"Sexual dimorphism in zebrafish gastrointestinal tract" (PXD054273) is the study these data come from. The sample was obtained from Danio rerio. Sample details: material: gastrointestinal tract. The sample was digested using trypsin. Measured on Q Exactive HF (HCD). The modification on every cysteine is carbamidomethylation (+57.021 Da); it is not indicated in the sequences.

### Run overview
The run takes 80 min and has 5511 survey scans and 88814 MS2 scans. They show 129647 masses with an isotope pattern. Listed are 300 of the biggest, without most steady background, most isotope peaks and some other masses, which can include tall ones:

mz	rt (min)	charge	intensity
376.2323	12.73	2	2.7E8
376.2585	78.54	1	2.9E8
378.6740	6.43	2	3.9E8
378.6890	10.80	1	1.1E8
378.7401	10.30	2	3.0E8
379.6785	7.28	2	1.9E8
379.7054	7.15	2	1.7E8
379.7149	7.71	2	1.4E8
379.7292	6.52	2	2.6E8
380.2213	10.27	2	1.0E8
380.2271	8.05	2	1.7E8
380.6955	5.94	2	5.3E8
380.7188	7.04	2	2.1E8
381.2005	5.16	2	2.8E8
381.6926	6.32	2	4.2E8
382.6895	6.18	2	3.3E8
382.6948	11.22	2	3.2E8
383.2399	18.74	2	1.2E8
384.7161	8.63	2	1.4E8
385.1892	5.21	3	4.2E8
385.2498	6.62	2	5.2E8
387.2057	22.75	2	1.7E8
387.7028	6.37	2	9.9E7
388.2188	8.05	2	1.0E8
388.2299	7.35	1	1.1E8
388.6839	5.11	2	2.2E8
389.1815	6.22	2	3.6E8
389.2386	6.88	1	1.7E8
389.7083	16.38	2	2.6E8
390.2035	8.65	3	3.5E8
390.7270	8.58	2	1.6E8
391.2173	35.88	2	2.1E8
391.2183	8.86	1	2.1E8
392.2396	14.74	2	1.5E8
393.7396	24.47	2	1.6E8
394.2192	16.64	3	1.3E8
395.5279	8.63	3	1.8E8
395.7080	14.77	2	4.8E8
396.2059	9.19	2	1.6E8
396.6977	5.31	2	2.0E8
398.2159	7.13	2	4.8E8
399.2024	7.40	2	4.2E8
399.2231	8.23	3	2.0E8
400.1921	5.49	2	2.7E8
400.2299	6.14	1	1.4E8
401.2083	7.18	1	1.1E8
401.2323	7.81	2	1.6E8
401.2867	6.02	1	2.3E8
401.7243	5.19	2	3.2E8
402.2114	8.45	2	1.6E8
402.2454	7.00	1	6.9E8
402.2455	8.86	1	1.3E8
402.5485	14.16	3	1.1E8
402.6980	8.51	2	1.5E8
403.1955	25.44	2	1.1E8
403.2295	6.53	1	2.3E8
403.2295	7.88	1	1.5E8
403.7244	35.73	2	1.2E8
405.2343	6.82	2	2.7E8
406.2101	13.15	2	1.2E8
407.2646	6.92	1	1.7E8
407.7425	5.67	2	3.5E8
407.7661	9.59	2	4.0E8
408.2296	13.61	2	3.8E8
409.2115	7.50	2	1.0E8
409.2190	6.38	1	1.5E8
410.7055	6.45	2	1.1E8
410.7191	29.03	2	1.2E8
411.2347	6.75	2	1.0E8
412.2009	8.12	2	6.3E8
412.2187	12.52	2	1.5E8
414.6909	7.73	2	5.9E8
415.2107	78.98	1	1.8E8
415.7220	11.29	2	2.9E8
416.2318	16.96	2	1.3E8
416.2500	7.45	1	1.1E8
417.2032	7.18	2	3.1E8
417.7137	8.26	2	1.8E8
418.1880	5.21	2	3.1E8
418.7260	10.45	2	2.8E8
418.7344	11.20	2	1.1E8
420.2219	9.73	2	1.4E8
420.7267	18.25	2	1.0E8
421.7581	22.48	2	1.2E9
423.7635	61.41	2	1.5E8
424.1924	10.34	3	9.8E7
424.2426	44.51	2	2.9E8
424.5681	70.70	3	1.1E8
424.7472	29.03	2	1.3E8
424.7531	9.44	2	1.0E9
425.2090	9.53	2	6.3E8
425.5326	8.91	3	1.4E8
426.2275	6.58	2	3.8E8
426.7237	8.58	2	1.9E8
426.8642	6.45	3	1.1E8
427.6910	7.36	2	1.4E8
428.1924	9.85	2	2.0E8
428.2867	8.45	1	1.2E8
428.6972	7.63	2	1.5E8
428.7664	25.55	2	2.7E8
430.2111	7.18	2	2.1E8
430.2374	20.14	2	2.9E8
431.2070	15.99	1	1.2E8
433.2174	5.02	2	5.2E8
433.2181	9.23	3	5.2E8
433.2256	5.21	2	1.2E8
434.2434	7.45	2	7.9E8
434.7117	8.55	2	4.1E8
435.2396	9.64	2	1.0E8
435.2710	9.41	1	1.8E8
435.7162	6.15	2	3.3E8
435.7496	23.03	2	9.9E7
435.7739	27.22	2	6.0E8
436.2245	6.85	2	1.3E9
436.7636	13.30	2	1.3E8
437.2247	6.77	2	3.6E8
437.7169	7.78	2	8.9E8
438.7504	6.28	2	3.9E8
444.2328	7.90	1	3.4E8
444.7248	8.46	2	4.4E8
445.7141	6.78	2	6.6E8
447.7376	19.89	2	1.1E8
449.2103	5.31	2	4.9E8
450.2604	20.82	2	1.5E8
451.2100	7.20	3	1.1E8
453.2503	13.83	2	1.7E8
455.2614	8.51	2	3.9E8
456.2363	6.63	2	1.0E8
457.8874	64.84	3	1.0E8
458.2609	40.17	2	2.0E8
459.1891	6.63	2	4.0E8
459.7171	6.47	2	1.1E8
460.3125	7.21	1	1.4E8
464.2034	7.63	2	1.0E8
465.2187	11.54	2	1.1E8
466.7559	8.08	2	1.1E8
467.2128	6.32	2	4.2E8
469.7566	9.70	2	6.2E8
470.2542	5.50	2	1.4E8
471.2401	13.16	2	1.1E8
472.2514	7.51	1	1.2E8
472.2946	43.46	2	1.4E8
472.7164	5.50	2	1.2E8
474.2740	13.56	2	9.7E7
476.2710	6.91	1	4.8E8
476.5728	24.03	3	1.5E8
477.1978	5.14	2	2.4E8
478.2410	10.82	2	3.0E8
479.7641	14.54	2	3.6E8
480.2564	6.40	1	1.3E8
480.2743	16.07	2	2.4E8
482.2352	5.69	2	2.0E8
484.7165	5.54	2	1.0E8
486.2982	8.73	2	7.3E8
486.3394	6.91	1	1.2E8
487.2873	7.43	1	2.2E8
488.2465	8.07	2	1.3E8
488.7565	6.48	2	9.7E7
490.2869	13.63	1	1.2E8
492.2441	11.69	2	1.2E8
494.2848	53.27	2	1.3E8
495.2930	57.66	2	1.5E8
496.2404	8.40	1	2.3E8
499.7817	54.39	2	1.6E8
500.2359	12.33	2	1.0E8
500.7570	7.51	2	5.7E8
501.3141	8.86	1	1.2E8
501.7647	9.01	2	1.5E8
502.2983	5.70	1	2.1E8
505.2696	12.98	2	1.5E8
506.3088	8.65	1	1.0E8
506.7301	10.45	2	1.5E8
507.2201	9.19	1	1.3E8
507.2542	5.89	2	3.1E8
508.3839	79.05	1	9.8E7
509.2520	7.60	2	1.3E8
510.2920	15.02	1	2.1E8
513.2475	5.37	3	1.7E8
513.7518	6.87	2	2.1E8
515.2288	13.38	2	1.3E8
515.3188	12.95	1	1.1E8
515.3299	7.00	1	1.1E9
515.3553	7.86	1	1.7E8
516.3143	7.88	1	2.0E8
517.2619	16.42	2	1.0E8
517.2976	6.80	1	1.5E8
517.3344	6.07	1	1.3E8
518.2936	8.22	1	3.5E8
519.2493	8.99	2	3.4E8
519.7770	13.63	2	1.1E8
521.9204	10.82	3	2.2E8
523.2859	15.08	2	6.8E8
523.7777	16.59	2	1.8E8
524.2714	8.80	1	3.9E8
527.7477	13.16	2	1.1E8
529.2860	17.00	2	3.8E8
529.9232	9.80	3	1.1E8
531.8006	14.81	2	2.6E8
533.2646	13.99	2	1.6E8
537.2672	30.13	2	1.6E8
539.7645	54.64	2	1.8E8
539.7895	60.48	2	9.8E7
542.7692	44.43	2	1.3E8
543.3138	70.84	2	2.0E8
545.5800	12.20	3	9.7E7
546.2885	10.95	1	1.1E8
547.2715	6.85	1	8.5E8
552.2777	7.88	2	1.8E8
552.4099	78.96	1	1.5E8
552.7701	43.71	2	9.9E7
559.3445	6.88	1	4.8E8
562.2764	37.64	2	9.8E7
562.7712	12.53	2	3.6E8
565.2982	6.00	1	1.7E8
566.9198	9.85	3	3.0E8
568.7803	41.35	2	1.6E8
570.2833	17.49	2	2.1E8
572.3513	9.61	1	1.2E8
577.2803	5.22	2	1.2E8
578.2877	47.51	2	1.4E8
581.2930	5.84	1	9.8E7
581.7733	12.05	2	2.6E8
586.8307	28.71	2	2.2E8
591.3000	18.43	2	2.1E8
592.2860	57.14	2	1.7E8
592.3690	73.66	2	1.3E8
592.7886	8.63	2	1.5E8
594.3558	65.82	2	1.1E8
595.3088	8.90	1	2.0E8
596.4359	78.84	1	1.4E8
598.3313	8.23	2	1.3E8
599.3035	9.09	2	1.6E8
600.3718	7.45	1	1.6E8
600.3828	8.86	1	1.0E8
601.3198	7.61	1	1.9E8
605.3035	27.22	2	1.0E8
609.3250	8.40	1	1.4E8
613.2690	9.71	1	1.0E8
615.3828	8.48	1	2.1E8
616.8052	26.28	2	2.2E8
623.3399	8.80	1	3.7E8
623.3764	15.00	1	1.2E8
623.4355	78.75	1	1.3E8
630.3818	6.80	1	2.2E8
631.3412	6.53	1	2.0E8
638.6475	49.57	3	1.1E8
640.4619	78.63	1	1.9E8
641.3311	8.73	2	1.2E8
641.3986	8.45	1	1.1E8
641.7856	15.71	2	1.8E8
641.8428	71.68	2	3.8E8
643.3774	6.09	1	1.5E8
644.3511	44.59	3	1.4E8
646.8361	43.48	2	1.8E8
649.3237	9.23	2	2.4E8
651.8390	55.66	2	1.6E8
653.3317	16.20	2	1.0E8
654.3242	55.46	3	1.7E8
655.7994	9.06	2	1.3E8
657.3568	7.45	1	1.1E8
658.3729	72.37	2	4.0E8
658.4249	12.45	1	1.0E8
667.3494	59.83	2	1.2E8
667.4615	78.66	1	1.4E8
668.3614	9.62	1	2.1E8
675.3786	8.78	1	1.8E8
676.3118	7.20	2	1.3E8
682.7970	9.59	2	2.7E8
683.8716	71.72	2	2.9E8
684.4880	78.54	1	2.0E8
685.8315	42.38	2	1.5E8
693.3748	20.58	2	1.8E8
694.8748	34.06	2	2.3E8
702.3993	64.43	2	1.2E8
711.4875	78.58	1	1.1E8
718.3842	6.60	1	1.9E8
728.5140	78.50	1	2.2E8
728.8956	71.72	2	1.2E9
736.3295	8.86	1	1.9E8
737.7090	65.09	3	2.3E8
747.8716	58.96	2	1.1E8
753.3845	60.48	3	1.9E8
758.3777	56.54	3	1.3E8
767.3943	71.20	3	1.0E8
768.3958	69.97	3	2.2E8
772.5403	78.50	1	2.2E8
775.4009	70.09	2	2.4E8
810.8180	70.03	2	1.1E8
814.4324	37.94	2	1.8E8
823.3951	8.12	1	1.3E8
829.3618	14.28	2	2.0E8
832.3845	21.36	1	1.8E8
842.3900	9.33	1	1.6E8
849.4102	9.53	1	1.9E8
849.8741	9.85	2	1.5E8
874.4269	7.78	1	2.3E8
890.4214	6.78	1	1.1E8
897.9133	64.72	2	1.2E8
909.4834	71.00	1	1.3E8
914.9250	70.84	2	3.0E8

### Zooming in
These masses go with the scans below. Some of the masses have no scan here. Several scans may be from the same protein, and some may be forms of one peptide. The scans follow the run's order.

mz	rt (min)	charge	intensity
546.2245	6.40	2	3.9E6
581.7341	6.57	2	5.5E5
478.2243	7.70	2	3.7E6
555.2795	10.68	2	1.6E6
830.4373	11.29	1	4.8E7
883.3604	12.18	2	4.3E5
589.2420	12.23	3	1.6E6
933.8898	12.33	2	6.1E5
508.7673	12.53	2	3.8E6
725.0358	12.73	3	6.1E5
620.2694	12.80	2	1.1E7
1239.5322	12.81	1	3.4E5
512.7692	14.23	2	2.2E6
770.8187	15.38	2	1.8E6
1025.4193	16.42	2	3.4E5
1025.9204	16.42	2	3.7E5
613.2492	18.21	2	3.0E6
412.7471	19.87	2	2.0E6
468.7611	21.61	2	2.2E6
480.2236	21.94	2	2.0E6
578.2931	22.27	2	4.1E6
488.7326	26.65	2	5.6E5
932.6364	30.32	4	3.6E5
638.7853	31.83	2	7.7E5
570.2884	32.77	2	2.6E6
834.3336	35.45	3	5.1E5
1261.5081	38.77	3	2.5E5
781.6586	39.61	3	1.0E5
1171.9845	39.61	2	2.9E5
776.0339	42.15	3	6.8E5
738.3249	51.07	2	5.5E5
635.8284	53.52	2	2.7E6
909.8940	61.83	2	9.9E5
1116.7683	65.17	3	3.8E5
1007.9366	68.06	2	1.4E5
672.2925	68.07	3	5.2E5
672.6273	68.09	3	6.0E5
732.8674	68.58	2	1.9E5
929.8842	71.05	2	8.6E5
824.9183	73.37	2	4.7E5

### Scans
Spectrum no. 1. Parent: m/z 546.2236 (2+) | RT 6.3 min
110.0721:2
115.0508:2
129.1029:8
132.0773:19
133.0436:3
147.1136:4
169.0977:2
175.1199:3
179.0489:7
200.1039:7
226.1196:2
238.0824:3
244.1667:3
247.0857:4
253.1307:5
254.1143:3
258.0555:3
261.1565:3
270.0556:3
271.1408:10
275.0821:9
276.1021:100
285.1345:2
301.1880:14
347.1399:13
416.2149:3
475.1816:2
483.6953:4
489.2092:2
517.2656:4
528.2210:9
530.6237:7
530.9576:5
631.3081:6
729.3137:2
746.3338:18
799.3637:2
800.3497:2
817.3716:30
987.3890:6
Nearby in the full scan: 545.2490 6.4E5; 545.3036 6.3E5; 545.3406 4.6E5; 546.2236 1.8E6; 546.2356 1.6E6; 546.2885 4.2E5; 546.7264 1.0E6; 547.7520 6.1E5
Matches:
1) NCADNTDGPK (high)
Peak identities: {"817.3716": "y(8)", "746.3338": "y(7)", "301.1880": "y(3)", "275.0821": "b(2)", "129.1029": "y(1)-H2O", "631.3081": "y(6)", "517.2656": "y(5)", "247.0857": "a(2)", "147.1136": "y(1)", "133.0436": "imm(C(cam))", "244.1667": "y(2)", "416.2149": "y(4)", "258.0555": "b(2)-NH3", "489.2092": "y(9)(2+)", "729.3137": "y(7)-NH3", "799.3637": "y(8)-H2O", "800.3497": "y(8)-NH3"}

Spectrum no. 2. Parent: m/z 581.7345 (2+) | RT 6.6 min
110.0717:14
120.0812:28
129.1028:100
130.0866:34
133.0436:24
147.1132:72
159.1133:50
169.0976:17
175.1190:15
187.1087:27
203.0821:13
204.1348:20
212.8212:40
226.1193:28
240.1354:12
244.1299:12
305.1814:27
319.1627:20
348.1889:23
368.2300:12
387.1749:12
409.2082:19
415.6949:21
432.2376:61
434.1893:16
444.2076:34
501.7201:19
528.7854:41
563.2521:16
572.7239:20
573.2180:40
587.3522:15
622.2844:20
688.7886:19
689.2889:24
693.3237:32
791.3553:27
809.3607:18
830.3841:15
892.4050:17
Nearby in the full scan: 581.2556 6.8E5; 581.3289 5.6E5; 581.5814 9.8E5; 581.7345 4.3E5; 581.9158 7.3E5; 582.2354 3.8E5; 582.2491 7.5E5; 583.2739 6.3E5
Matches:
1) CN(deam)GHASECVK (high)
Peak identities: {"129.1028": "y(1)-H2O", "147.1132": "y(1)", "573.2180": "p-NH3(2+)", "130.0866": "y(1)-NH3", "444.2076": "y(8)(2+)", "693.3237": "y(6)", "133.0436": "a(1)", "415.6949": "y(7)(2+)", "622.2844": "y(5)", "572.7239": "p-H2O(2+)", "501.7201": "y(9)(2+)", "830.3841": "y(7)", "110.0717": "imm(H)"}

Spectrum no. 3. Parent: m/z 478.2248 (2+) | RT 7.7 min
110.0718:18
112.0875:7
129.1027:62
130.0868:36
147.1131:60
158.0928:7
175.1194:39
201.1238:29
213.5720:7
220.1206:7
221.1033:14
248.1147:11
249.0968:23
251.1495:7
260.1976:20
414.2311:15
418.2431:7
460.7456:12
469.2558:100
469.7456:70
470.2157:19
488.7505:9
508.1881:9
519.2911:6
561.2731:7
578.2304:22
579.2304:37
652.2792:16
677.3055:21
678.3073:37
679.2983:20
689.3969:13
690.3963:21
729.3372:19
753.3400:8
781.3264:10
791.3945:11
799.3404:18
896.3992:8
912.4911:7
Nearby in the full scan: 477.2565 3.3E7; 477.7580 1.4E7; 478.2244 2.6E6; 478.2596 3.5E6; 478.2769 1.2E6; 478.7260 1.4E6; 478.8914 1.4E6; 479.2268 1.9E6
Matches:
1) RFSTCER (fairly high)
Peak identities: {"175.1194": "y(1)", "799.3404": "y(6)", "652.2792": "b(5)", "781.3264": "b(6)", "753.3400": "a(6)", "112.0875": "imm(R-NH3)", "158.0928": "y(1)-NH3"}

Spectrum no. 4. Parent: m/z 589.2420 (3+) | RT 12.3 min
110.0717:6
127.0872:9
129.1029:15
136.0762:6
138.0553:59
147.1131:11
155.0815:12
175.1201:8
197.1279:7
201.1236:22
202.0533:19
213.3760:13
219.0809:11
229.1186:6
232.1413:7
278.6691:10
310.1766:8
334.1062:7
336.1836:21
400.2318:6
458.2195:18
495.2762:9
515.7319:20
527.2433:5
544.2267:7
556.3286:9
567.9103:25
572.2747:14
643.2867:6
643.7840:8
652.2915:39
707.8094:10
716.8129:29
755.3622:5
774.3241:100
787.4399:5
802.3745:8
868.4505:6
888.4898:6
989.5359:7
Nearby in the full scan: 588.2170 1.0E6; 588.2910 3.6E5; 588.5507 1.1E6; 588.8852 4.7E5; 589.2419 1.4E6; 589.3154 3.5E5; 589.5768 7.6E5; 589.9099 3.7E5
Matches:
1) AM(ox)DECIDEDDRPQR (high)
Peak identities: {"774.3241": "y(12)(2+)", "652.2915": "y(10)(2+)", "716.8129": "y(11)(2+)", "567.9103": "p-CH4SO(3+)", "201.1236": "int. ID-CO", "336.1836": "y(5)(2+)", "515.7319": "y(8)(2+)", "458.2195": "y(7)(2+)", "572.2747": "y(9)(2+)", "155.0815": "b(2)-CH4SO", "219.0809": "b(2)", "278.6691": "y(4)(2+)", "707.8094": "y(11)-H2O(2+)", "556.3286": "y(4)", "175.1201": "y(1)", "643.7840": "y(10)-NH3(2+)", "334.1062": "b(3)", "229.1186": "int. ID", "400.2318": "y(3)", "643.2867": "y(10)-H2O(2+)"}

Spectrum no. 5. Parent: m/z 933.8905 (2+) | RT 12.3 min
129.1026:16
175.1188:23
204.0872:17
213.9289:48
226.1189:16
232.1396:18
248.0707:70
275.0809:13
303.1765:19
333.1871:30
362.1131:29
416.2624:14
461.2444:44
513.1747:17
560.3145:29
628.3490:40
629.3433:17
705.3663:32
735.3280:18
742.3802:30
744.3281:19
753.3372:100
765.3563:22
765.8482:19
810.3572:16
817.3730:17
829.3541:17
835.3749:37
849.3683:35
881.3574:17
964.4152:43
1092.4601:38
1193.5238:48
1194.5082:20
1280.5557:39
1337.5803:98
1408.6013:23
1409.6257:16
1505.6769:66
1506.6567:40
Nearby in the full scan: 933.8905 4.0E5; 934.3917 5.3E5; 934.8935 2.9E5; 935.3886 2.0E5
Matches:
1) SCNPAGSTQECDVQTGR (high)
Peak identities: {"753.3372": "y(14)(2+)", "1337.5803": "y(12)", "248.0707": "b(2)", "1505.6769": "y(14)", "1193.5238": "y(10)", "461.2444": "y(4)", "964.4152": "y(8)", "1280.5557": "y(11)", "1092.4601": "y(9)", "835.3749": "y(7)", "333.1871": "y(3)", "362.1131": "b(3)", "560.3145": "y(5)", "175.1188": "y(1)", "1408.6013": "y(13)", "744.3281": "y(14)-H2O(2+)", "232.1396": "y(2)", "881.3574": "y(16)-H2O(2+)", "817.3730": "y(7)-H2O", "513.1747": "b(5)-NH3", "226.1189": "int. PAG", "810.3572": "y(15)(2+)", "275.0809": "int. CN"}

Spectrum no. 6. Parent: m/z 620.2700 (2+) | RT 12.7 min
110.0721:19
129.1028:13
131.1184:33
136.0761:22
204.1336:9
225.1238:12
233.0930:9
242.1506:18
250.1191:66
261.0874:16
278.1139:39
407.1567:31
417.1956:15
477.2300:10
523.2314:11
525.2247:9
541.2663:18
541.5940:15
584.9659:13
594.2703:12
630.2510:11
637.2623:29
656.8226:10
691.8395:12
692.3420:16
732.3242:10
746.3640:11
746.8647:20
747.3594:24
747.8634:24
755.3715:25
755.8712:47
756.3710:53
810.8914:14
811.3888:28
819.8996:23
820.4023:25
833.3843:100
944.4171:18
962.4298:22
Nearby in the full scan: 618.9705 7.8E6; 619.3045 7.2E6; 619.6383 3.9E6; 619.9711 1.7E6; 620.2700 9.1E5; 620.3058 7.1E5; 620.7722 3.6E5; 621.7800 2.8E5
Matches:
1) NYEPVCGTDGK (high)
Peak identities: {"833.3843": "y(8)", "250.1191": "a(2)", "278.1139": "b(2)", "407.1567": "b(3)", "637.2623": "y(6)", "136.0761": "imm(Y)", "962.4298": "y(9)", "944.4171": "y(9)-H2O", "261.0874": "b(2)-NH3", "417.1956": "y(8)(2+)", "129.1028": "y(1)-H2O", "477.2300": "y(5)", "204.1336": "y(2)"}

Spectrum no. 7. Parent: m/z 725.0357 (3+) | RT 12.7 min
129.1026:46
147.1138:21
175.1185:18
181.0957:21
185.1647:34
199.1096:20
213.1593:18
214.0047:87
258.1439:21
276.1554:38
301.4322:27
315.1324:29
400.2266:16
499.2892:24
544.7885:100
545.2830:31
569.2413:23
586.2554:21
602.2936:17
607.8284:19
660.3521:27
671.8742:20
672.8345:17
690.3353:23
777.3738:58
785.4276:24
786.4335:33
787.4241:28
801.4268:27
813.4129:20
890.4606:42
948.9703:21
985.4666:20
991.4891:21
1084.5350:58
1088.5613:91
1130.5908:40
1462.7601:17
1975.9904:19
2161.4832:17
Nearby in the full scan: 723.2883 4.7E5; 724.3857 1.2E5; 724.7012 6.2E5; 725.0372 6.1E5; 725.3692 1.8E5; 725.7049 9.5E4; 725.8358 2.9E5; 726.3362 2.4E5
Matches:
1) SGNNNVKPSSVPTISGNKDEK selected as M+1 (fairly high)
Peak identities: {"544.7885": "y(10)(2+)", "1088.5613": "y(10)", "777.3738": "y(7)", "1084.5350": "b(11)", "129.1026": "y(1)-H2O", "890.4606": "y(8)", "276.1554": "y(2)", "569.2413": "b(6)-NH3", "690.3353": "y(6)", "991.4891": "y(9)", "586.2554": "b(6)", "147.1138": "y(1)", "948.9703": "b(19)(2+)", "258.1439": "y(2)-H2O", "181.0957": "int. PT-H2O", "199.1096": "int. PT", "985.4666": "b(10)", "672.8345": "y(13)-NH3(2+)"}

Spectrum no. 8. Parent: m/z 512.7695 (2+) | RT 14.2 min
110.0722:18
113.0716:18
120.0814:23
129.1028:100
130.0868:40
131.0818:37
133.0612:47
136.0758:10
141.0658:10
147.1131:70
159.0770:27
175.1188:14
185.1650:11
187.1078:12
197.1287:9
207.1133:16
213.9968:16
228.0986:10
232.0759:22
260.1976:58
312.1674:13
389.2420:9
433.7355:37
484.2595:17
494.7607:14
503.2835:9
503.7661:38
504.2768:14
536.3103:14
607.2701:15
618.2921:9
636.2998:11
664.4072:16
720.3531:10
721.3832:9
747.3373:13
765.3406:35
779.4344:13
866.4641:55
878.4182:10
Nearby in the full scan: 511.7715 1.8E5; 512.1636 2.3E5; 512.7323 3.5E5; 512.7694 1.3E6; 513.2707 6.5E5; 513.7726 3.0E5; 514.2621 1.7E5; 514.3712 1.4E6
Matches:
1) GTSDKFELK (high)
Peak identities: {"129.1028": "y(1)-H2O", "147.1131": "y(1)", "260.1976": "y(2)", "866.4641": "y(7)", "130.0868": "y(1)-NH3", "503.7661": "p-H2O(2+)", "433.7355": "y(7)(2+)", "131.0818": "a(2)", "765.3406": "b(7)", "159.0770": "b(2)", "120.0814": "imm(F)", "484.2595": "y(8)(2+)", "664.4072": "y(5)", "536.3103": "y(4)", "747.3373": "b(7)-H2O", "779.4344": "y(6)", "636.2998": "b(6)", "228.0986": "b(3)-H2O", "141.0658": "b(2)-H2O", "389.2420": "y(3)", "618.2921": "b(6)-H2O"}

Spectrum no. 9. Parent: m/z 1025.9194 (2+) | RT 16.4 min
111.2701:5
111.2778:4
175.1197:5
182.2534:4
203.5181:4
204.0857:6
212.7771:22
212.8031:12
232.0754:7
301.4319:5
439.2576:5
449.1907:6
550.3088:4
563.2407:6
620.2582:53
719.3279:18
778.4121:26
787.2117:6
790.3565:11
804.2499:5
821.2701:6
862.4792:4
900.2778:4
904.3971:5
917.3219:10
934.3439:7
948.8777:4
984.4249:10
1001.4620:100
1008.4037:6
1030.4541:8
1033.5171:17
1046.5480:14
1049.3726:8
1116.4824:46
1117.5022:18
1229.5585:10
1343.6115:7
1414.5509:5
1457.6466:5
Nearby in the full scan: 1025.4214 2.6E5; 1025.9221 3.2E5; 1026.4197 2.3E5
Matches:
1) ACSCNNNIDPNAVGNCNR selected as M+1 (high)
Peak identities: {"1001.4620": "y(9)", "620.2582": "y(5)", "1116.4824": "y(10)", "719.3279": "y(6)", "790.3565": "y(7)", "984.4249": "y(9)-NH3", "1229.5585": "y(11)", "917.3219": "b(8)-NH3", "1049.3726": "b(9)", "232.0754": "b(2)", "1343.6115": "y(12)", "934.3439": "b(8)", "563.2407": "y(4)", "821.2701": "b(7)", "449.1907": "y(3)", "1457.6466": "y(13)", "904.3971": "y(8)", "804.2499": "b(7)-NH3", "175.1197": "y(1)"}

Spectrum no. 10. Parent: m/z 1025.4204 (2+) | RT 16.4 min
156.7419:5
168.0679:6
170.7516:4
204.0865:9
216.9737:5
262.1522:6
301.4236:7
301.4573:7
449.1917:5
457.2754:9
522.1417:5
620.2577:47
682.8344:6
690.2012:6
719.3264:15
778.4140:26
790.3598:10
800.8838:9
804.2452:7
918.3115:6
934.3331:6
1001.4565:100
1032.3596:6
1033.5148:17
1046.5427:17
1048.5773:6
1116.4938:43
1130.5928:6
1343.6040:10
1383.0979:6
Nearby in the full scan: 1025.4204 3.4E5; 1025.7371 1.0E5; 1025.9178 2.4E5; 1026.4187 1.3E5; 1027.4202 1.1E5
Matches:
1) ACSCNNNIDPNAVGNCNR (fairly high)
Peak identities: {"1001.4565": "y(9)", "620.2577": "y(5)", "1116.4938": "y(10)", "719.3264": "y(6)", "1343.6040": "y(12)", "790.3598": "y(7)", "804.2452": "b(7)-NH3", "934.3331": "b(8)", "1032.3596": "b(9)-NH3", "690.2012": "b(6)-NH3", "449.1917": "y(3)", "522.1417": "int. CSCN"}

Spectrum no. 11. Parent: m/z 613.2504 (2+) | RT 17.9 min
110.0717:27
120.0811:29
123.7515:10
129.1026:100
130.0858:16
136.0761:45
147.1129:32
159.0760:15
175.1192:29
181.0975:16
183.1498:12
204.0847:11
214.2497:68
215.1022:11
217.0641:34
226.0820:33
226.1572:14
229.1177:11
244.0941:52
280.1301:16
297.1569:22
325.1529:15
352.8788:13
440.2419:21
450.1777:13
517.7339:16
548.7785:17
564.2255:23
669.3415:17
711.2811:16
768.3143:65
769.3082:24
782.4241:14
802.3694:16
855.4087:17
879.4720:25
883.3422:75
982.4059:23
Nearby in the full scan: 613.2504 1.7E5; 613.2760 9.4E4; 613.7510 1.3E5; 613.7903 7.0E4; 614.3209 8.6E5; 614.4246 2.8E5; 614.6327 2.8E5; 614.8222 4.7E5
Matches:
1) ENVDGFNCDR (high)
Peak identities: {"883.3422": "y(7)", "768.3143": "y(6)", "244.0941": "b(2)", "226.0820": "b(2)-H2O", "175.1192": "y(1)", "120.0811": "imm(F)", "564.2255": "y(4)", "982.4059": "y(8)", "711.2811": "y(5)", "325.1529": "b(3)-H2O", "450.1777": "y(3)"}

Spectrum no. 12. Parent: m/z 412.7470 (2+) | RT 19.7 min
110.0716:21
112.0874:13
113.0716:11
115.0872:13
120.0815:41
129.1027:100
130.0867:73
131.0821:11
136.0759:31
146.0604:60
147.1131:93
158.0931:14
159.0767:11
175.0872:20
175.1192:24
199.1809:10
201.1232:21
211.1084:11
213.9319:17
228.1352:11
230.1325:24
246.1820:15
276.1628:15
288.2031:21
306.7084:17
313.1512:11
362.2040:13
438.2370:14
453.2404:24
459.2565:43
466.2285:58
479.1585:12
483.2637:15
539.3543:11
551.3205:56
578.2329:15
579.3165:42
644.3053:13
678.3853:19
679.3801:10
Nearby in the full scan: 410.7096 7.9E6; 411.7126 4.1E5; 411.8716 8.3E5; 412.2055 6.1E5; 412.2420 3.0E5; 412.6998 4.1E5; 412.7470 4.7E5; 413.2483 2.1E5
Matches: no confident match

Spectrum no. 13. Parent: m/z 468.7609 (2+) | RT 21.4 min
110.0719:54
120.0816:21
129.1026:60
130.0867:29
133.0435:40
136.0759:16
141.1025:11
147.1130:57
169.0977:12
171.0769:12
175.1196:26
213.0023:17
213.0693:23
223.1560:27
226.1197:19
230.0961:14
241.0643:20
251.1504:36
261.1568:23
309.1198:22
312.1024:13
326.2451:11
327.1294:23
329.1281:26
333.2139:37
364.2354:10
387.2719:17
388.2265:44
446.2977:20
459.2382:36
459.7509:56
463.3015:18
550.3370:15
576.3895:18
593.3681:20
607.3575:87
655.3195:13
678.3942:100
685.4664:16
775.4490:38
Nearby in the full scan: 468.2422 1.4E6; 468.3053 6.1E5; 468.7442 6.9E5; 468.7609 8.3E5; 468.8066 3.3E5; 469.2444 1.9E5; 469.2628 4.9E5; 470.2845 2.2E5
Matches:
1) QSQFISVK (high)
Peak identities: {"129.1026": "y(1)-H2O", "147.1130": "y(1)", "459.7509": "p-H2O(2+)", "333.2139": "y(3)", "130.0867": "y(1)-NH3", "327.1294": "b(3)-NH3", "120.0816": "imm(F)", "593.3681": "y(5)", "446.2977": "y(4)"}

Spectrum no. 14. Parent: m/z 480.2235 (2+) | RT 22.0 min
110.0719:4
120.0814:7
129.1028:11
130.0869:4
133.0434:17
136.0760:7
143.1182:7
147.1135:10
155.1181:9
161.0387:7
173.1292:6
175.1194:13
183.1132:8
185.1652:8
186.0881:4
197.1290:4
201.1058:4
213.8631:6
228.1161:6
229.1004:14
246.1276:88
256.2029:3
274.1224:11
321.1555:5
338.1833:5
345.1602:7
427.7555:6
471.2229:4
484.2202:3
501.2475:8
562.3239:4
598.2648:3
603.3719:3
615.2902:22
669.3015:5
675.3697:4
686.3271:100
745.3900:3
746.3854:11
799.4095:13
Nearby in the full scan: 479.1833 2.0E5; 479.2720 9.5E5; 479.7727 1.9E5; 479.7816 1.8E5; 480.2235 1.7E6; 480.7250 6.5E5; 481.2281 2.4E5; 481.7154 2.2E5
Matches:
1) CLANYYR (high)
Peak identities: {"686.3271": "y(5)", "246.1276": "a(2)", "615.2902": "y(4)", "133.0434": "a(1)", "799.4095": "y(6)", "175.1194": "y(1)", "274.1224": "b(2)", "501.2475": "y(3)", "345.1602": "b(3)", "136.0760": "imm(Y)", "338.1833": "y(2)", "321.1555": "y(2)-NH3", "669.3015": "y(5)-NH3", "471.2229": "p-H2O(2+)", "186.0881": "int. AN", "598.2648": "y(4)-NH3", "484.2202": "y(3)-NH3"}

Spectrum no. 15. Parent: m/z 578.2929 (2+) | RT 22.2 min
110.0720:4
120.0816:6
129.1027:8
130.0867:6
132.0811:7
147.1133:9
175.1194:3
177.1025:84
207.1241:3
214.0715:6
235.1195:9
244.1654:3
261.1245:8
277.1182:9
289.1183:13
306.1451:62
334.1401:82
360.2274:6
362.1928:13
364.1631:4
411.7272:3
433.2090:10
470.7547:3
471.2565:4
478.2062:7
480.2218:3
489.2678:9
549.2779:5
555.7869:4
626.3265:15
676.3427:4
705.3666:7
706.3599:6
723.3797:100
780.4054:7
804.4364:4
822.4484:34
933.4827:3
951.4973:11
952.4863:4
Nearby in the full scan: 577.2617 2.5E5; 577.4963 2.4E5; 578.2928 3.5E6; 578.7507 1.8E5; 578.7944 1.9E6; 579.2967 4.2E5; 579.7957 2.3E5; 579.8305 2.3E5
Matches: no peptide assigned

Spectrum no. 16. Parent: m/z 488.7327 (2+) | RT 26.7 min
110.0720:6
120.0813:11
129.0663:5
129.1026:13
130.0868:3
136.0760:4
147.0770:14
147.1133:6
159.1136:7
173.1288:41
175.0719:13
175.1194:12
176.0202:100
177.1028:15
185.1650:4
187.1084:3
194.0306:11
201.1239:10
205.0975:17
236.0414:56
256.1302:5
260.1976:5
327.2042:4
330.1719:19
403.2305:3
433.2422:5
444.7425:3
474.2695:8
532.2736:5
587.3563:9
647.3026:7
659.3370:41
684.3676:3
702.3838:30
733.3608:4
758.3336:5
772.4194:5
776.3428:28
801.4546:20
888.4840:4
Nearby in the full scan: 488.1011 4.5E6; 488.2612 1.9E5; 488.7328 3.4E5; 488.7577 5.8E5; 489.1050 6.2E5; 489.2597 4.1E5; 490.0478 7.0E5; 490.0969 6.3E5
Matches:
1) SIEDEIDR (high)
Peak identities: {"173.1288": "a(2)", "776.3428": "y(6)", "175.1194": "y(1)", "201.1239": "b(2)", "647.3026": "y(5)", "532.2736": "y(4)", "758.3336": "y(6)-H2O", "403.2305": "y(3)"}

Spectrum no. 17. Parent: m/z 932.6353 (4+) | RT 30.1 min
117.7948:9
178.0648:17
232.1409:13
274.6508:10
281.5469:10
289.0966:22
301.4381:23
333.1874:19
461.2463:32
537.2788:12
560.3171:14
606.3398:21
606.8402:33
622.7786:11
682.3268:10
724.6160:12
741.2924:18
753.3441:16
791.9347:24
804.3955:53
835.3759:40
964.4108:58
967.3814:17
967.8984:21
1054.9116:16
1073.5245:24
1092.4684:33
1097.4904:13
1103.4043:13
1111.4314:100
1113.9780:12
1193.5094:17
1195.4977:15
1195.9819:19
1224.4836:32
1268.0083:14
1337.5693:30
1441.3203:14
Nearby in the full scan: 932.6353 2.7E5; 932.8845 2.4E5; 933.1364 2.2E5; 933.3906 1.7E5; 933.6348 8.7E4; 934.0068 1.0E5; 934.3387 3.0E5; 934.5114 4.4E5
Matches:
1) CQPGYHSLSEAGCRPCSCNPAGSTQECDVQTGR selected as M+1 (fairly high)
Peak identities: {"1111.4314": "b(19)(2+)", "964.4108": "y(8)", "835.3759": "y(7)", "1092.4684": "y(9)", "461.2463": "y(4)", "1337.5693": "y(12)", "289.0966": "b(2)", "333.1874": "y(3)", "741.2924": "b(19)(3+)", "1193.5094": "y(10)", "753.3441": "y(14)(2+)", "1195.4977": "b(21)(2+)", "560.3171": "y(5)", "232.1409": "y(2)"}

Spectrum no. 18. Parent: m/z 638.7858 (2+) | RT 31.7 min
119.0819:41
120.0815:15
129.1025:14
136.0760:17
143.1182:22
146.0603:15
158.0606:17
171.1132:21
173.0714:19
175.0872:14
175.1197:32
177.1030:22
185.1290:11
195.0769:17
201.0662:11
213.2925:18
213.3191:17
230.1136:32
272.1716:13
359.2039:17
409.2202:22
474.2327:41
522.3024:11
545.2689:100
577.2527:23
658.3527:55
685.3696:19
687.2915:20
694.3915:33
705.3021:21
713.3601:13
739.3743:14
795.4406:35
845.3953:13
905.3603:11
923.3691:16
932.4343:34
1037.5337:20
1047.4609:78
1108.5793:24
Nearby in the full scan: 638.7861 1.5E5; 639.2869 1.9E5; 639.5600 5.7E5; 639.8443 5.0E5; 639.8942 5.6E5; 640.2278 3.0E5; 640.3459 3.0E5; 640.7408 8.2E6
Matches:
1) TQDSCYLAYR (high)
Peak identities: {"1047.4609": "y(8)", "932.4343": "y(7)", "230.1136": "b(2)", "175.1197": "y(1)", "409.2202": "y(3)", "685.3696": "y(5)", "136.0760": "imm(Y)", "845.3953": "y(6)", "522.3024": "y(4)"}

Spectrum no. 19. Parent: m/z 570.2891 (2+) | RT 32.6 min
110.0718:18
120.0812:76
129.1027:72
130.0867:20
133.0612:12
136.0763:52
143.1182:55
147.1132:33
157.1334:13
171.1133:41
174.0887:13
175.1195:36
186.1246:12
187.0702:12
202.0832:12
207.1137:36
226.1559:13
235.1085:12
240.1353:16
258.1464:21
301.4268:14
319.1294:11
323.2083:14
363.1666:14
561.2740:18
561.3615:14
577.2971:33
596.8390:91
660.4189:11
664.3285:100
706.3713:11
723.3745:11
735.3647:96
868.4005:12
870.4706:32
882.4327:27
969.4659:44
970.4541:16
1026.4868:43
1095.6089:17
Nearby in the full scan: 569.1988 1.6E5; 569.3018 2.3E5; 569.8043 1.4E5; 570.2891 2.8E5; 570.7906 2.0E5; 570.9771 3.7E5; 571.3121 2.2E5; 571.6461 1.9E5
Matches:
1) LGSFASSSLDR (high)
Peak identities: {"664.3285": "y(6)", "735.3647": "y(7)", "120.0812": "imm(F)", "143.1182": "a(2)", "969.4659": "y(9)", "1026.4868": "y(10)", "171.1133": "b(2)", "175.1195": "y(1)", "207.1137": "int. SF-CO", "577.2971": "y(5)", "882.4327": "y(8)", "258.1464": "b(3)", "240.1353": "b(3)-H2O", "363.1666": "int. GSFA", "235.1085": "int. SF"}

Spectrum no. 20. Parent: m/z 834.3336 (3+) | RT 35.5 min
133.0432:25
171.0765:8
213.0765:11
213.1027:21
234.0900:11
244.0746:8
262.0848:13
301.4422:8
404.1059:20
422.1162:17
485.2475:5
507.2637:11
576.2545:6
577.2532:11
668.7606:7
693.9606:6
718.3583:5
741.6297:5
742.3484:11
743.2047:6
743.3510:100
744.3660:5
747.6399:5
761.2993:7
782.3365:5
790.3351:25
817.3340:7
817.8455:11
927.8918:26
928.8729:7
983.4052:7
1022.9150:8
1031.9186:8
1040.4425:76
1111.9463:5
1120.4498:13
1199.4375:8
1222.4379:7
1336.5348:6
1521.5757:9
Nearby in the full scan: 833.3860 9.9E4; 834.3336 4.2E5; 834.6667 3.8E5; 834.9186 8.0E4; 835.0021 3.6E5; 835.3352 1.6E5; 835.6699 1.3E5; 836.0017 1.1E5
Matches:
1) CTCPQGYLGQHCEQCDQGFR (fairly high)
Peak identities: {"1040.4425": "y(17)(2+)", "927.8918": "y(15)(2+)", "133.0432": "a(1)", "404.1059": "b(3)-H2O", "422.1162": "b(3)", "1120.4498": "y(18)(2+)", "262.0848": "b(2)", "234.0900": "a(2)", "817.8455": "y(13)(2+)", "507.2637": "y(4)", "1521.5757": "y(12)", "1199.4375": "y(9)", "1031.9186": "y(17)-NH3(2+)", "244.0746": "b(2)-H2O", "761.2993": "y(12)(2+)", "668.7606": "y(10)(2+)", "983.4052": "y(16)-NH3(2+)", "693.9606": "y(17)(3+)", "1336.5348": "y(10)", "1111.9463": "y(18)-NH3(2+)", "782.3365": "y(6)"}

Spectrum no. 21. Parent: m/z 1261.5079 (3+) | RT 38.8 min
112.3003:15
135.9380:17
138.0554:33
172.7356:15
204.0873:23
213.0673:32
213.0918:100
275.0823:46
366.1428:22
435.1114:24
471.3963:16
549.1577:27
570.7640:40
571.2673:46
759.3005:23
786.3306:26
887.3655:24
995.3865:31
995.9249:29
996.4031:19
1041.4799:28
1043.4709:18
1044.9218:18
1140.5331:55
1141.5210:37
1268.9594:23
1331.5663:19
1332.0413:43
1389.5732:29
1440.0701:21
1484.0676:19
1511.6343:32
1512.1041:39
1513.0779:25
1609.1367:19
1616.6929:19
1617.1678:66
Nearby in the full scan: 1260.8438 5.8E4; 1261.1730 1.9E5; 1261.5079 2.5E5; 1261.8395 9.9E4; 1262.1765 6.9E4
Matches:
1) CNCNPIGSTN(deam)GQCDIVSGQCECQPGVTGQHCER selected as M+2 (medium)
2) CNCNPIGSTNGQ(deam)CDIVSGQCECQPGVTGQHCER selected as M+2 (very low)
Peak identities for the first candidate: {"1140.5331": "y(10)", "571.2673": "y(10)(2+) M+1", "275.0823": "b(2)", "570.7640": "y(10)(2+)", "1511.6343": "y(27)(2+)", "995.3865": "y(17)(2+)", "549.1577": "b(4)", "786.3306": "y(6)", "887.3655": "y(7)", "435.1114": "b(3)", "759.3005": "b(6)", "1616.6929": "y(29)(2+)", "1331.5663": "y(23)(2+)", "1043.4709": "y(9)", "1044.9218": "y(18)(2+)"}

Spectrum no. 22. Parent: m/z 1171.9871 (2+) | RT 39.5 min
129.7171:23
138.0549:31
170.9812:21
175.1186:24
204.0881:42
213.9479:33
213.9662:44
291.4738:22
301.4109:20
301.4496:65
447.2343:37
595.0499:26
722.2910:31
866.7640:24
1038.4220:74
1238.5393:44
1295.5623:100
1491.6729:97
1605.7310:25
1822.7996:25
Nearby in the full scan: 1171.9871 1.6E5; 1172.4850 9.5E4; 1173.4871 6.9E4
Matches:
1) CLSCGCNPVGSLSTQCDNTGR (fairly high)
Peak identities: {"1295.5623": "y(12)", "1491.6729": "y(14)", "1038.4220": "y(9)", "1238.5393": "y(11)", "447.2343": "y(4)", "722.2910": "y(6)", "1822.7996": "y(17)", "1605.7310": "y(15)", "175.1186": "y(1)"}

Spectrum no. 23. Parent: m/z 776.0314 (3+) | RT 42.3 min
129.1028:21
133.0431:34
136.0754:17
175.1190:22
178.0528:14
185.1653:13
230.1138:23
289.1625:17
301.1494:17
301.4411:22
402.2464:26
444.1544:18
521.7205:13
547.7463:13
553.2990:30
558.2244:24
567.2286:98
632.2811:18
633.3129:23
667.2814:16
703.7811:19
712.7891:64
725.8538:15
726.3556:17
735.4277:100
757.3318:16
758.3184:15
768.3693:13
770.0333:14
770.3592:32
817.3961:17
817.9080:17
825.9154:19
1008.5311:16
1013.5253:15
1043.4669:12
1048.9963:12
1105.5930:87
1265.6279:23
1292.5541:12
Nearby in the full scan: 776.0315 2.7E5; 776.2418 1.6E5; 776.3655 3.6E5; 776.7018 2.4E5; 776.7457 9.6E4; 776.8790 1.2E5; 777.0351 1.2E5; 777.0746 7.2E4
Matches:
1) QTACSQVTGQCPCLPHVINR (high)
Peak identities: {"735.4277": "y(6)", "1105.5930": "y(9)", "133.0431": "imm(C(cam))", "770.3592": "p-NH3(3+)", "553.2990": "y(9)(2+)", "402.2464": "y(3)", "633.3129": "y(10)(2+)", "1265.6279": "y(10)", "230.1138": "b(2)", "175.1190": "y(1)", "825.9154": "y(14)(2+)", "444.1544": "b(4)-NH3", "289.1625": "y(2)", "301.1494": "b(3)", "726.3556": "y(12)(2+) M+1", "817.3961": "y(14)-NH3(2+)", "757.3318": "b(7)-H2O", "1008.5311": "y(8)", "725.8538": "y(12)(2+)", "758.3184": "b(7)-NH3", "770.0333": "p-H2O(3+)", "1048.9963": "y(18)(2+)", "1043.4669": "b(10)-H2O"}

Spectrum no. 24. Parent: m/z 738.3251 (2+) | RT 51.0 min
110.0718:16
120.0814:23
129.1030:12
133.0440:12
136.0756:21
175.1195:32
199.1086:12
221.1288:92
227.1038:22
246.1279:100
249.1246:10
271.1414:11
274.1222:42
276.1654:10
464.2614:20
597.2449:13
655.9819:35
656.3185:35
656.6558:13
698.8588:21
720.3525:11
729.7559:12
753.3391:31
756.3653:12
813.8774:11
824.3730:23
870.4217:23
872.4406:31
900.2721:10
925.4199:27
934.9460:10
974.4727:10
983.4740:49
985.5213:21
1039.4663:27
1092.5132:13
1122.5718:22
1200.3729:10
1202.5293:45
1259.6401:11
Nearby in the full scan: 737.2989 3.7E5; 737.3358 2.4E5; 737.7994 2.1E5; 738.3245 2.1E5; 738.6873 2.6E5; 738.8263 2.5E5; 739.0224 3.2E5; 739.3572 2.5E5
Matches:
1) CIYNTAGVFCDR (high)
Peak identities: {"246.1279": "a(2)", "1202.5293": "y(10)", "274.1222": "b(2)", "175.1195": "y(1)", "753.3391": "y(6)", "1039.4663": "y(9)", "925.4199": "y(8)", "120.0814": "imm(F)", "824.3730": "y(7)", "136.0756": "imm(Y)", "597.2449": "y(4)", "133.0440": "a(1)"}
Looks chimeric with: TFPELDDHHHLGHVDAAFR, 3+, precursor 738.69. Ions: b(2) 249.1246, y(4) 464.2614, y(8) 872.4406, y(9) 985.5213, y(11) 1259.6401

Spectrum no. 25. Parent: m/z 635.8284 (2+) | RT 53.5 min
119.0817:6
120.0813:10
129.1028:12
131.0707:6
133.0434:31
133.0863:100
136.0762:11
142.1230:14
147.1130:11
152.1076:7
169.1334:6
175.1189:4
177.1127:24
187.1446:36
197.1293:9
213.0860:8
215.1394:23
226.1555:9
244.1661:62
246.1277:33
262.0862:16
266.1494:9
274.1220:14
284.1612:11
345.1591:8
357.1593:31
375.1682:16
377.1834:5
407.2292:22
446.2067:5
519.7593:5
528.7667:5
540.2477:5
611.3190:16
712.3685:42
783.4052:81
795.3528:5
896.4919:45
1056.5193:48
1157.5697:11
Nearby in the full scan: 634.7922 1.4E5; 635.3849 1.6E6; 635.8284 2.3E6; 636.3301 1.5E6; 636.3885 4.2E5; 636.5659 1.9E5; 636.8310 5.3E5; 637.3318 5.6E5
Matches:
1) LTCLATGFYPK (high)
Peak identities: {"783.4052": "y(7)", "244.1661": "y(2)", "1056.5193": "y(9)", "896.4919": "y(8)", "712.3685": "y(6)", "187.1446": "a(2)", "246.1277": "int. CL-CO", "133.0434": "imm(C(cam))", "357.1593": "b(3)-H2O", "215.1394": "b(2)", "407.2292": "y(3)", "611.3190": "y(5)", "262.0862": "int. TC", "375.1682": "b(3)", "274.1220": "int. CL", "129.1028": "y(1)-H2O", "147.1130": "y(1)", "1157.5697": "y(10)", "136.0762": "imm(Y)", "120.0813": "imm(F)", "197.1293": "b(2)-H2O", "226.1555": "y(2)-H2O", "345.1591": "int. CLA", "519.7593": "y(9)-H2O(2+)", "446.2067": "int. TCLA", "377.1834": "int. ATGF", "528.7667": "y(9)(2+)"}

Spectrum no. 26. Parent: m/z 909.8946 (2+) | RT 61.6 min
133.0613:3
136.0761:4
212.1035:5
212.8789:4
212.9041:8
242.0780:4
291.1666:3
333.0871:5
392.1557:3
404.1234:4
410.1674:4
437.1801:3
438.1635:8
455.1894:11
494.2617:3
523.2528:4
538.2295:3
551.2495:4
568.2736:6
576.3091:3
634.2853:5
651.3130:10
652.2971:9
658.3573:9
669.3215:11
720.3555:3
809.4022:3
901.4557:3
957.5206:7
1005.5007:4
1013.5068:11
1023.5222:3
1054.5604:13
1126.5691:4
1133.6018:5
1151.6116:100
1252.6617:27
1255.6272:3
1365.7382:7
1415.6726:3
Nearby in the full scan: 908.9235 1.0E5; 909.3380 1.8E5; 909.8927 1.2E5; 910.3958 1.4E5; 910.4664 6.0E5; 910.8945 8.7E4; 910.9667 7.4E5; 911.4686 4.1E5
Matches:
1) DCGACELGFYNLQSGK (fairly high)
Peak identities: {"1013.5068": "y(9)", "333.0871": "b(3)", "1126.5691": "y(10)", "136.0761": "imm(Y)", "404.1234": "b(4)", "291.1666": "y(3)", "1415.6726": "y(12)", "809.4022": "y(7)", "1255.6272": "y(11)"}
Looks chimeric with: DGPNALTPPPTTPEWVK, 2+, precursor 910.47. Ions: b(5) 455.1894, b(6) 568.2736, y(5) 658.3573, b(7) 669.3215, y(9) 1054.5604, y(10) 1151.6116, y(11) 1252.6617, y(12) 1365.7382

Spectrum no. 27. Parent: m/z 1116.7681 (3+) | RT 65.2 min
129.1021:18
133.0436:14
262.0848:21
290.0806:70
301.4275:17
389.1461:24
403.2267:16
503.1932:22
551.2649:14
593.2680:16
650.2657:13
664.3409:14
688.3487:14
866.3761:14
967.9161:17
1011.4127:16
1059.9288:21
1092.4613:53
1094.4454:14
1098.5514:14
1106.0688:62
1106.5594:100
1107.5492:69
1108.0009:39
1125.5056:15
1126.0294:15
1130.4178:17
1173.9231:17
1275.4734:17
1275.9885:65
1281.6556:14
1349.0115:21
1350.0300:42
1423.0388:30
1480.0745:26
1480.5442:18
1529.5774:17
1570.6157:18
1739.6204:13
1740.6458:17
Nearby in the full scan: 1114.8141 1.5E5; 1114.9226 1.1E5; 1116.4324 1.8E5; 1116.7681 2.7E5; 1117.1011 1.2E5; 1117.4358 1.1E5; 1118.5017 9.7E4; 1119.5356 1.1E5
Matches:
1) CEVNFFGFSSSGCKPCDCDPEGSESAQCK selected as M+2 (fairly high)
Peak identities: {"290.0806": "b(2)", "1092.4613": "y(10)", "389.1461": "b(3)", "503.1932": "b(4)", "1349.0115": "y(24)(2+)", "262.0848": "a(2)", "129.1021": "y(1)-H2O", "1275.4734": "y(23)(2+)", "593.2680": "y(5)", "133.0436": "a(1)", "866.3761": "y(8)", "1739.6204": "y(15)", "650.2657": "b(5)"}

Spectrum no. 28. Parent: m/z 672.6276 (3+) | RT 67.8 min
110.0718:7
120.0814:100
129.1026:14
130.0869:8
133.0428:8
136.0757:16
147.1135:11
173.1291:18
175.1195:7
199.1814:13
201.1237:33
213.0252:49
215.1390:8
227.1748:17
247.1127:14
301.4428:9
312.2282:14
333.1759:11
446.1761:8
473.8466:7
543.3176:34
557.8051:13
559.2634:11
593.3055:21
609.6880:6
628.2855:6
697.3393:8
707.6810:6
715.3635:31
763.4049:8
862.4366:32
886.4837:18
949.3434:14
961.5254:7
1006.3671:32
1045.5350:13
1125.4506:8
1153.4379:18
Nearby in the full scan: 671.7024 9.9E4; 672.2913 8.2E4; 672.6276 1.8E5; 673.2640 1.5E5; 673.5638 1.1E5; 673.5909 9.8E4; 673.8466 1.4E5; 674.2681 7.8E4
Matches:
1) RCELCDDGFFGDPLGEK selected as M+1 (high)
Peak identities: {"120.0814": "imm(F)", "543.3176": "y(5)", "1006.3671": "b(8)", "862.4366": "y(8)", "715.3635": "y(7)", "1153.4379": "b(9)", "949.3434": "b(7)", "129.1026": "y(1)-H2O", "559.2634": "b(4)", "333.1759": "y(3)", "147.1135": "y(1)", "130.0869": "y(1)-NH3", "446.1761": "b(3)", "133.0428": "imm(C(cam))", "697.3393": "y(7)-H2O"}

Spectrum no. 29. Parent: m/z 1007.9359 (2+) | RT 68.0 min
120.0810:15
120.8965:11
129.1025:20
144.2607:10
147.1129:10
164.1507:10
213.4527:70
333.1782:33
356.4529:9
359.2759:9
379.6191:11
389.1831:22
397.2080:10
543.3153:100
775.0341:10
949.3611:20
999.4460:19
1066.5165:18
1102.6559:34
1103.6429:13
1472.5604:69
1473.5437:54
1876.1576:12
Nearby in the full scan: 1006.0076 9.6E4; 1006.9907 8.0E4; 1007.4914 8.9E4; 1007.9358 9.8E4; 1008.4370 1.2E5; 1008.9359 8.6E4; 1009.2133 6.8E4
Matches:
1) RCELCDDGFFGDPLGEK (fairly high)
Peak identities: {"543.3153": "y(5)", "1472.5604": "b(12)", "333.1782": "y(3)", "129.1025": "y(1)-H2O", "949.3611": "b(7)", "1066.5165": "y(10)", "120.0810": "imm(F)", "147.1129": "y(1)", "397.2080": "int. PLGE"}

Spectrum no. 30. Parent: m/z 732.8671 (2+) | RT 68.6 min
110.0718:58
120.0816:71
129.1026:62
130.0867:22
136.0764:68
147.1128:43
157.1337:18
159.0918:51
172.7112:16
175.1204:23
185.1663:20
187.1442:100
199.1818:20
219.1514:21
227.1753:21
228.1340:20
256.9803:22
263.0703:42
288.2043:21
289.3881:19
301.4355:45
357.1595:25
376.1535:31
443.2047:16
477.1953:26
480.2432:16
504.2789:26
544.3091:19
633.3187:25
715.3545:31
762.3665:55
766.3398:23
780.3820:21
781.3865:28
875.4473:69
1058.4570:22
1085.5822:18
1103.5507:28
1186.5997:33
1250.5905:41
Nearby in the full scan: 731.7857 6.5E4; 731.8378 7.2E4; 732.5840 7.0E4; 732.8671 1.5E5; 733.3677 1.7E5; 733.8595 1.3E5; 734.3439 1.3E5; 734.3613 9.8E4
Matches:
1) TIM(ox)DLLEEAQASK (high)
Peak identities: {"187.1442": "a(2)", "875.4473": "y(8)", "129.1026": "y(1)-H2O", "762.3665": "y(7)", "147.1128": "y(1)", "1250.5905": "y(11)", "1186.5997": "y(11)-CH4SO", "376.1535": "int. IM(ox)D", "1103.5507": "y(10)", "477.1953": "b(4)", "504.2789": "y(5)", "633.3187": "y(6)", "130.0867": "y(1)-NH3"}

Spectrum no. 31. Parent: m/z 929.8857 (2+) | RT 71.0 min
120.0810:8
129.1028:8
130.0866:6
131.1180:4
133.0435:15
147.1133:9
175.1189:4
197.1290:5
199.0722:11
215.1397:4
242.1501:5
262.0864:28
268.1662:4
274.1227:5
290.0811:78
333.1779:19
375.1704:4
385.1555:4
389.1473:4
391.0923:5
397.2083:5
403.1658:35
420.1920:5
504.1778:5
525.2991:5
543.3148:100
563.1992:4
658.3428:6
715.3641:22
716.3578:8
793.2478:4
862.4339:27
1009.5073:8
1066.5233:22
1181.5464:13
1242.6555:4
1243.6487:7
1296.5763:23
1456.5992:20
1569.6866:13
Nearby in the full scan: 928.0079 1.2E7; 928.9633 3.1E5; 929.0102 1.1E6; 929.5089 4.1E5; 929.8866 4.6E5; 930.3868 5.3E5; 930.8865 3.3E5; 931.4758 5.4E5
Relative to scan 29, this peptide measures about 156.10 Da lighter. Recurring here: that scan's y(1), y(3), y(5) and y(10). Shifted by that mass: scan 29's b(7) to 793.2478 (b(6) here).
Matches:
1) CELCDDGFFGDPLGEK (high)
Peak identities: {"543.3148": "y(5)", "290.0811": "b(2)", "403.1658": "b(3)", "262.0864": "a(2)", "862.4339": "y(8)", "1296.5763": "y(12)", "715.3641": "y(7)", "1066.5233": "y(10)", "1456.5992": "y(13)", "333.1779": "y(3)", "133.0435": "a(1)", "1181.5464": "y(11)", "1569.6866": "y(14)", "147.1133": "y(1)", "120.0810": "imm(F)", "1009.5073": "y(9)", "129.1028": "y(1)-H2O", "658.3428": "y(6)", "130.0866": "y(1)-NH3", "504.1778": "int. LCDD", "397.2083": "int. PLGE", "391.0923": "int. CDD", "274.1227": "int. LC", "525.2991": "y(5)-H2O", "375.1704": "a(3)", "563.1992": "b(4)", "793.2478": "b(6)", "385.1555": "b(3)-H2O", "268.1662": "int. PLG", "389.1473": "int. LCD"}

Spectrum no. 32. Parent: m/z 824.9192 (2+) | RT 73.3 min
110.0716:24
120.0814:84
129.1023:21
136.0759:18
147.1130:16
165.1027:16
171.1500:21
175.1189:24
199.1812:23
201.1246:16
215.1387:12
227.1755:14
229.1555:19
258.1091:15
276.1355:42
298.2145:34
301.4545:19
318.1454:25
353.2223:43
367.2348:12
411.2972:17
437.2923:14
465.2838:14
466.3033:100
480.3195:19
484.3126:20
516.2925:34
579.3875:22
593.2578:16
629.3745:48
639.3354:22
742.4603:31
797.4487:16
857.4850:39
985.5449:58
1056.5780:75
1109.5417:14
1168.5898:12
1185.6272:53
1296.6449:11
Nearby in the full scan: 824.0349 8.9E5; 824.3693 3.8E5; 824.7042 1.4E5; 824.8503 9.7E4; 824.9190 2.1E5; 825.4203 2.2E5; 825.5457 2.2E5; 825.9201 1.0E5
Matches:
1) STFQEAQDILNNLR (high)
Peak identities: {"120.0814": "imm(F)", "1056.5780": "y(9)", "985.5449": "y(8)", "1185.6272": "y(10)", "629.3745": "y(5)", "276.1355": "int. FQ", "857.4850": "y(7)", "516.2925": "y(4)", "742.4603": "y(6)", "318.1454": "b(3)-H2O", "175.1189": "y(1)", "199.1812": "int. IL-CO", "593.2578": "b(5)", "258.1091": "int. QE", "227.1755": "int. IL", "1168.5898": "y(10)-NH3", "1296.6449": "y(11)-NH3"}

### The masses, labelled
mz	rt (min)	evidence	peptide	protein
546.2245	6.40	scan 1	NCADNTDGPK	lamc1
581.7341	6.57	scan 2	CN(deam)GHASECVK	lamc1
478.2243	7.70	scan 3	RFSTCER	lamc1
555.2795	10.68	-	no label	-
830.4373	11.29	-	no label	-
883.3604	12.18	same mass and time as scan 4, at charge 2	AM(ox)DECIDEDDRPQR	lamc1
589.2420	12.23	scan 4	AM(ox)DECIDEDDRPQR	lamc1
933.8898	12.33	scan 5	SCNPAGSTQECDVQTGR	lamc1
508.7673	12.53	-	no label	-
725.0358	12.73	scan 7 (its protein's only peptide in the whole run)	SGNNNVKPSSVPTISGNKDEK selected as M+1	mhc1zba (rests on one peptide)
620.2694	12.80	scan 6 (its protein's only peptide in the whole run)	NYEPVCGTDGK	spink2.2 (rests on one peptide)
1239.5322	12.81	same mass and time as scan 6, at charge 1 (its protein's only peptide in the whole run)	NYEPVCGTDGK	spink2.2 (rests on one peptide)
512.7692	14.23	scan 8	GTSDKFELK	art4
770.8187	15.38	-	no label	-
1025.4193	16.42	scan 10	ACSCNNNIDPNAVGNCNR	lamc1
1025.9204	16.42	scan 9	ACSCNNNIDPNAVGNCNR selected as M+1	lamc1
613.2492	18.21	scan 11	ENVDGFNCDR	lamc1
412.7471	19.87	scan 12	no label	-
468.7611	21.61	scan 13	QSQFISVK	npc1
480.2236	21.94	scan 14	CLANYYR	lamc1
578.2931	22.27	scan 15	no label	-
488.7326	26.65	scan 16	SIEDEIDR	npc1
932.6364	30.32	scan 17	CQPGYHSLSEAGCRPCSCNPAGSTQECDVQTGR selected as M+1	lamc1
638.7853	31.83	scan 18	TQDSCYLAYR	art4
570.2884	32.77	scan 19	LGSFASSSLDR	art4
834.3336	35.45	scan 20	CTCPQGYLGQHCEQCDQGFR	lamc1
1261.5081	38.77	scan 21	CNCNPIGSTN(deam)GQCDIVSGQCECQPGVTGQHCER selected as M+2 (uncertain)	lamc1
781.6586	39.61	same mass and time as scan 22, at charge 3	CLSCGCNPVGSLSTQCDNTGR	lamc1
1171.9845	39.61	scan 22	CLSCGCNPVGSLSTQCDNTGR	lamc1
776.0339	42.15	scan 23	QTACSQVTGQCPCLPHVINR	lamc1
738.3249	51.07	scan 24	CIYNTAGVFCDR	lamc1
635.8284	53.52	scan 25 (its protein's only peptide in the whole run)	LTCLATGFYPK	mhc1zba (rests on one peptide)
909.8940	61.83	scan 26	DCGACELGFYNLQSGK	lamc1
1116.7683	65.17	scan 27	CEVNFFGFSSSGCKPCDCDPEGSESAQCK selected as M+2	lamc1
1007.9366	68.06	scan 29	RCELCDDGFFGDPLGEK	lamc1
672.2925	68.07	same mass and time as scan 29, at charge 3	RCELCDDGFFGDPLGEK	lamc1
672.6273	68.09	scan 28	RCELCDDGFFGDPLGEK selected as M+1	lamc1
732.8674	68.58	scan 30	TIM(ox)DLLEEAQASK	lamc1
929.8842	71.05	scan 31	CELCDDGFFGDPLGEK	lamc1
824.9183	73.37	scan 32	STFQEAQDILNNLR	lamc1

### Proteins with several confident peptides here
- Scans 1, 2, 3, 4, 5, 9, 10, 11, 14, 17, 20, 21, 22, 23, 24, 26, 27, 28, 29, 30, 31 and 32: 20 peptides of Laminin subunit gamma-1 (lamc1, Q1LVF0). These scans cover residues 20-33, 272-281, 353-362, 366-372, 379-399, 414-446, 451-460, 674-693, 701-707, 787-803, 811-828, 836-847, 879-914, 919-980, 1065-1077 and 1342-1355 of its 1593 residues.
- Scans 7 and 25: 2 peptides of MHC class I antigen ZBA transcript variant 1 (mhc1zba, A8E7F4). These scans cover residues 229-239 and 345-365 of its 398 residues.
- Scans 8, 18 and 19: 3 peptides of NAD(P)(+)--arginine ADP-ribosyltransferase (art4, E7F1D1). These scans cover residues 145-163 and 169-179 of its 282 residues.
- Scans 13 and 16: 2 peptides of NPC intracellular cholesterol transporter 1 isoform X1 (npc1, A0A2R8Q2J0). These scans cover residues 122-129 and 610-617 of its 1277 residues.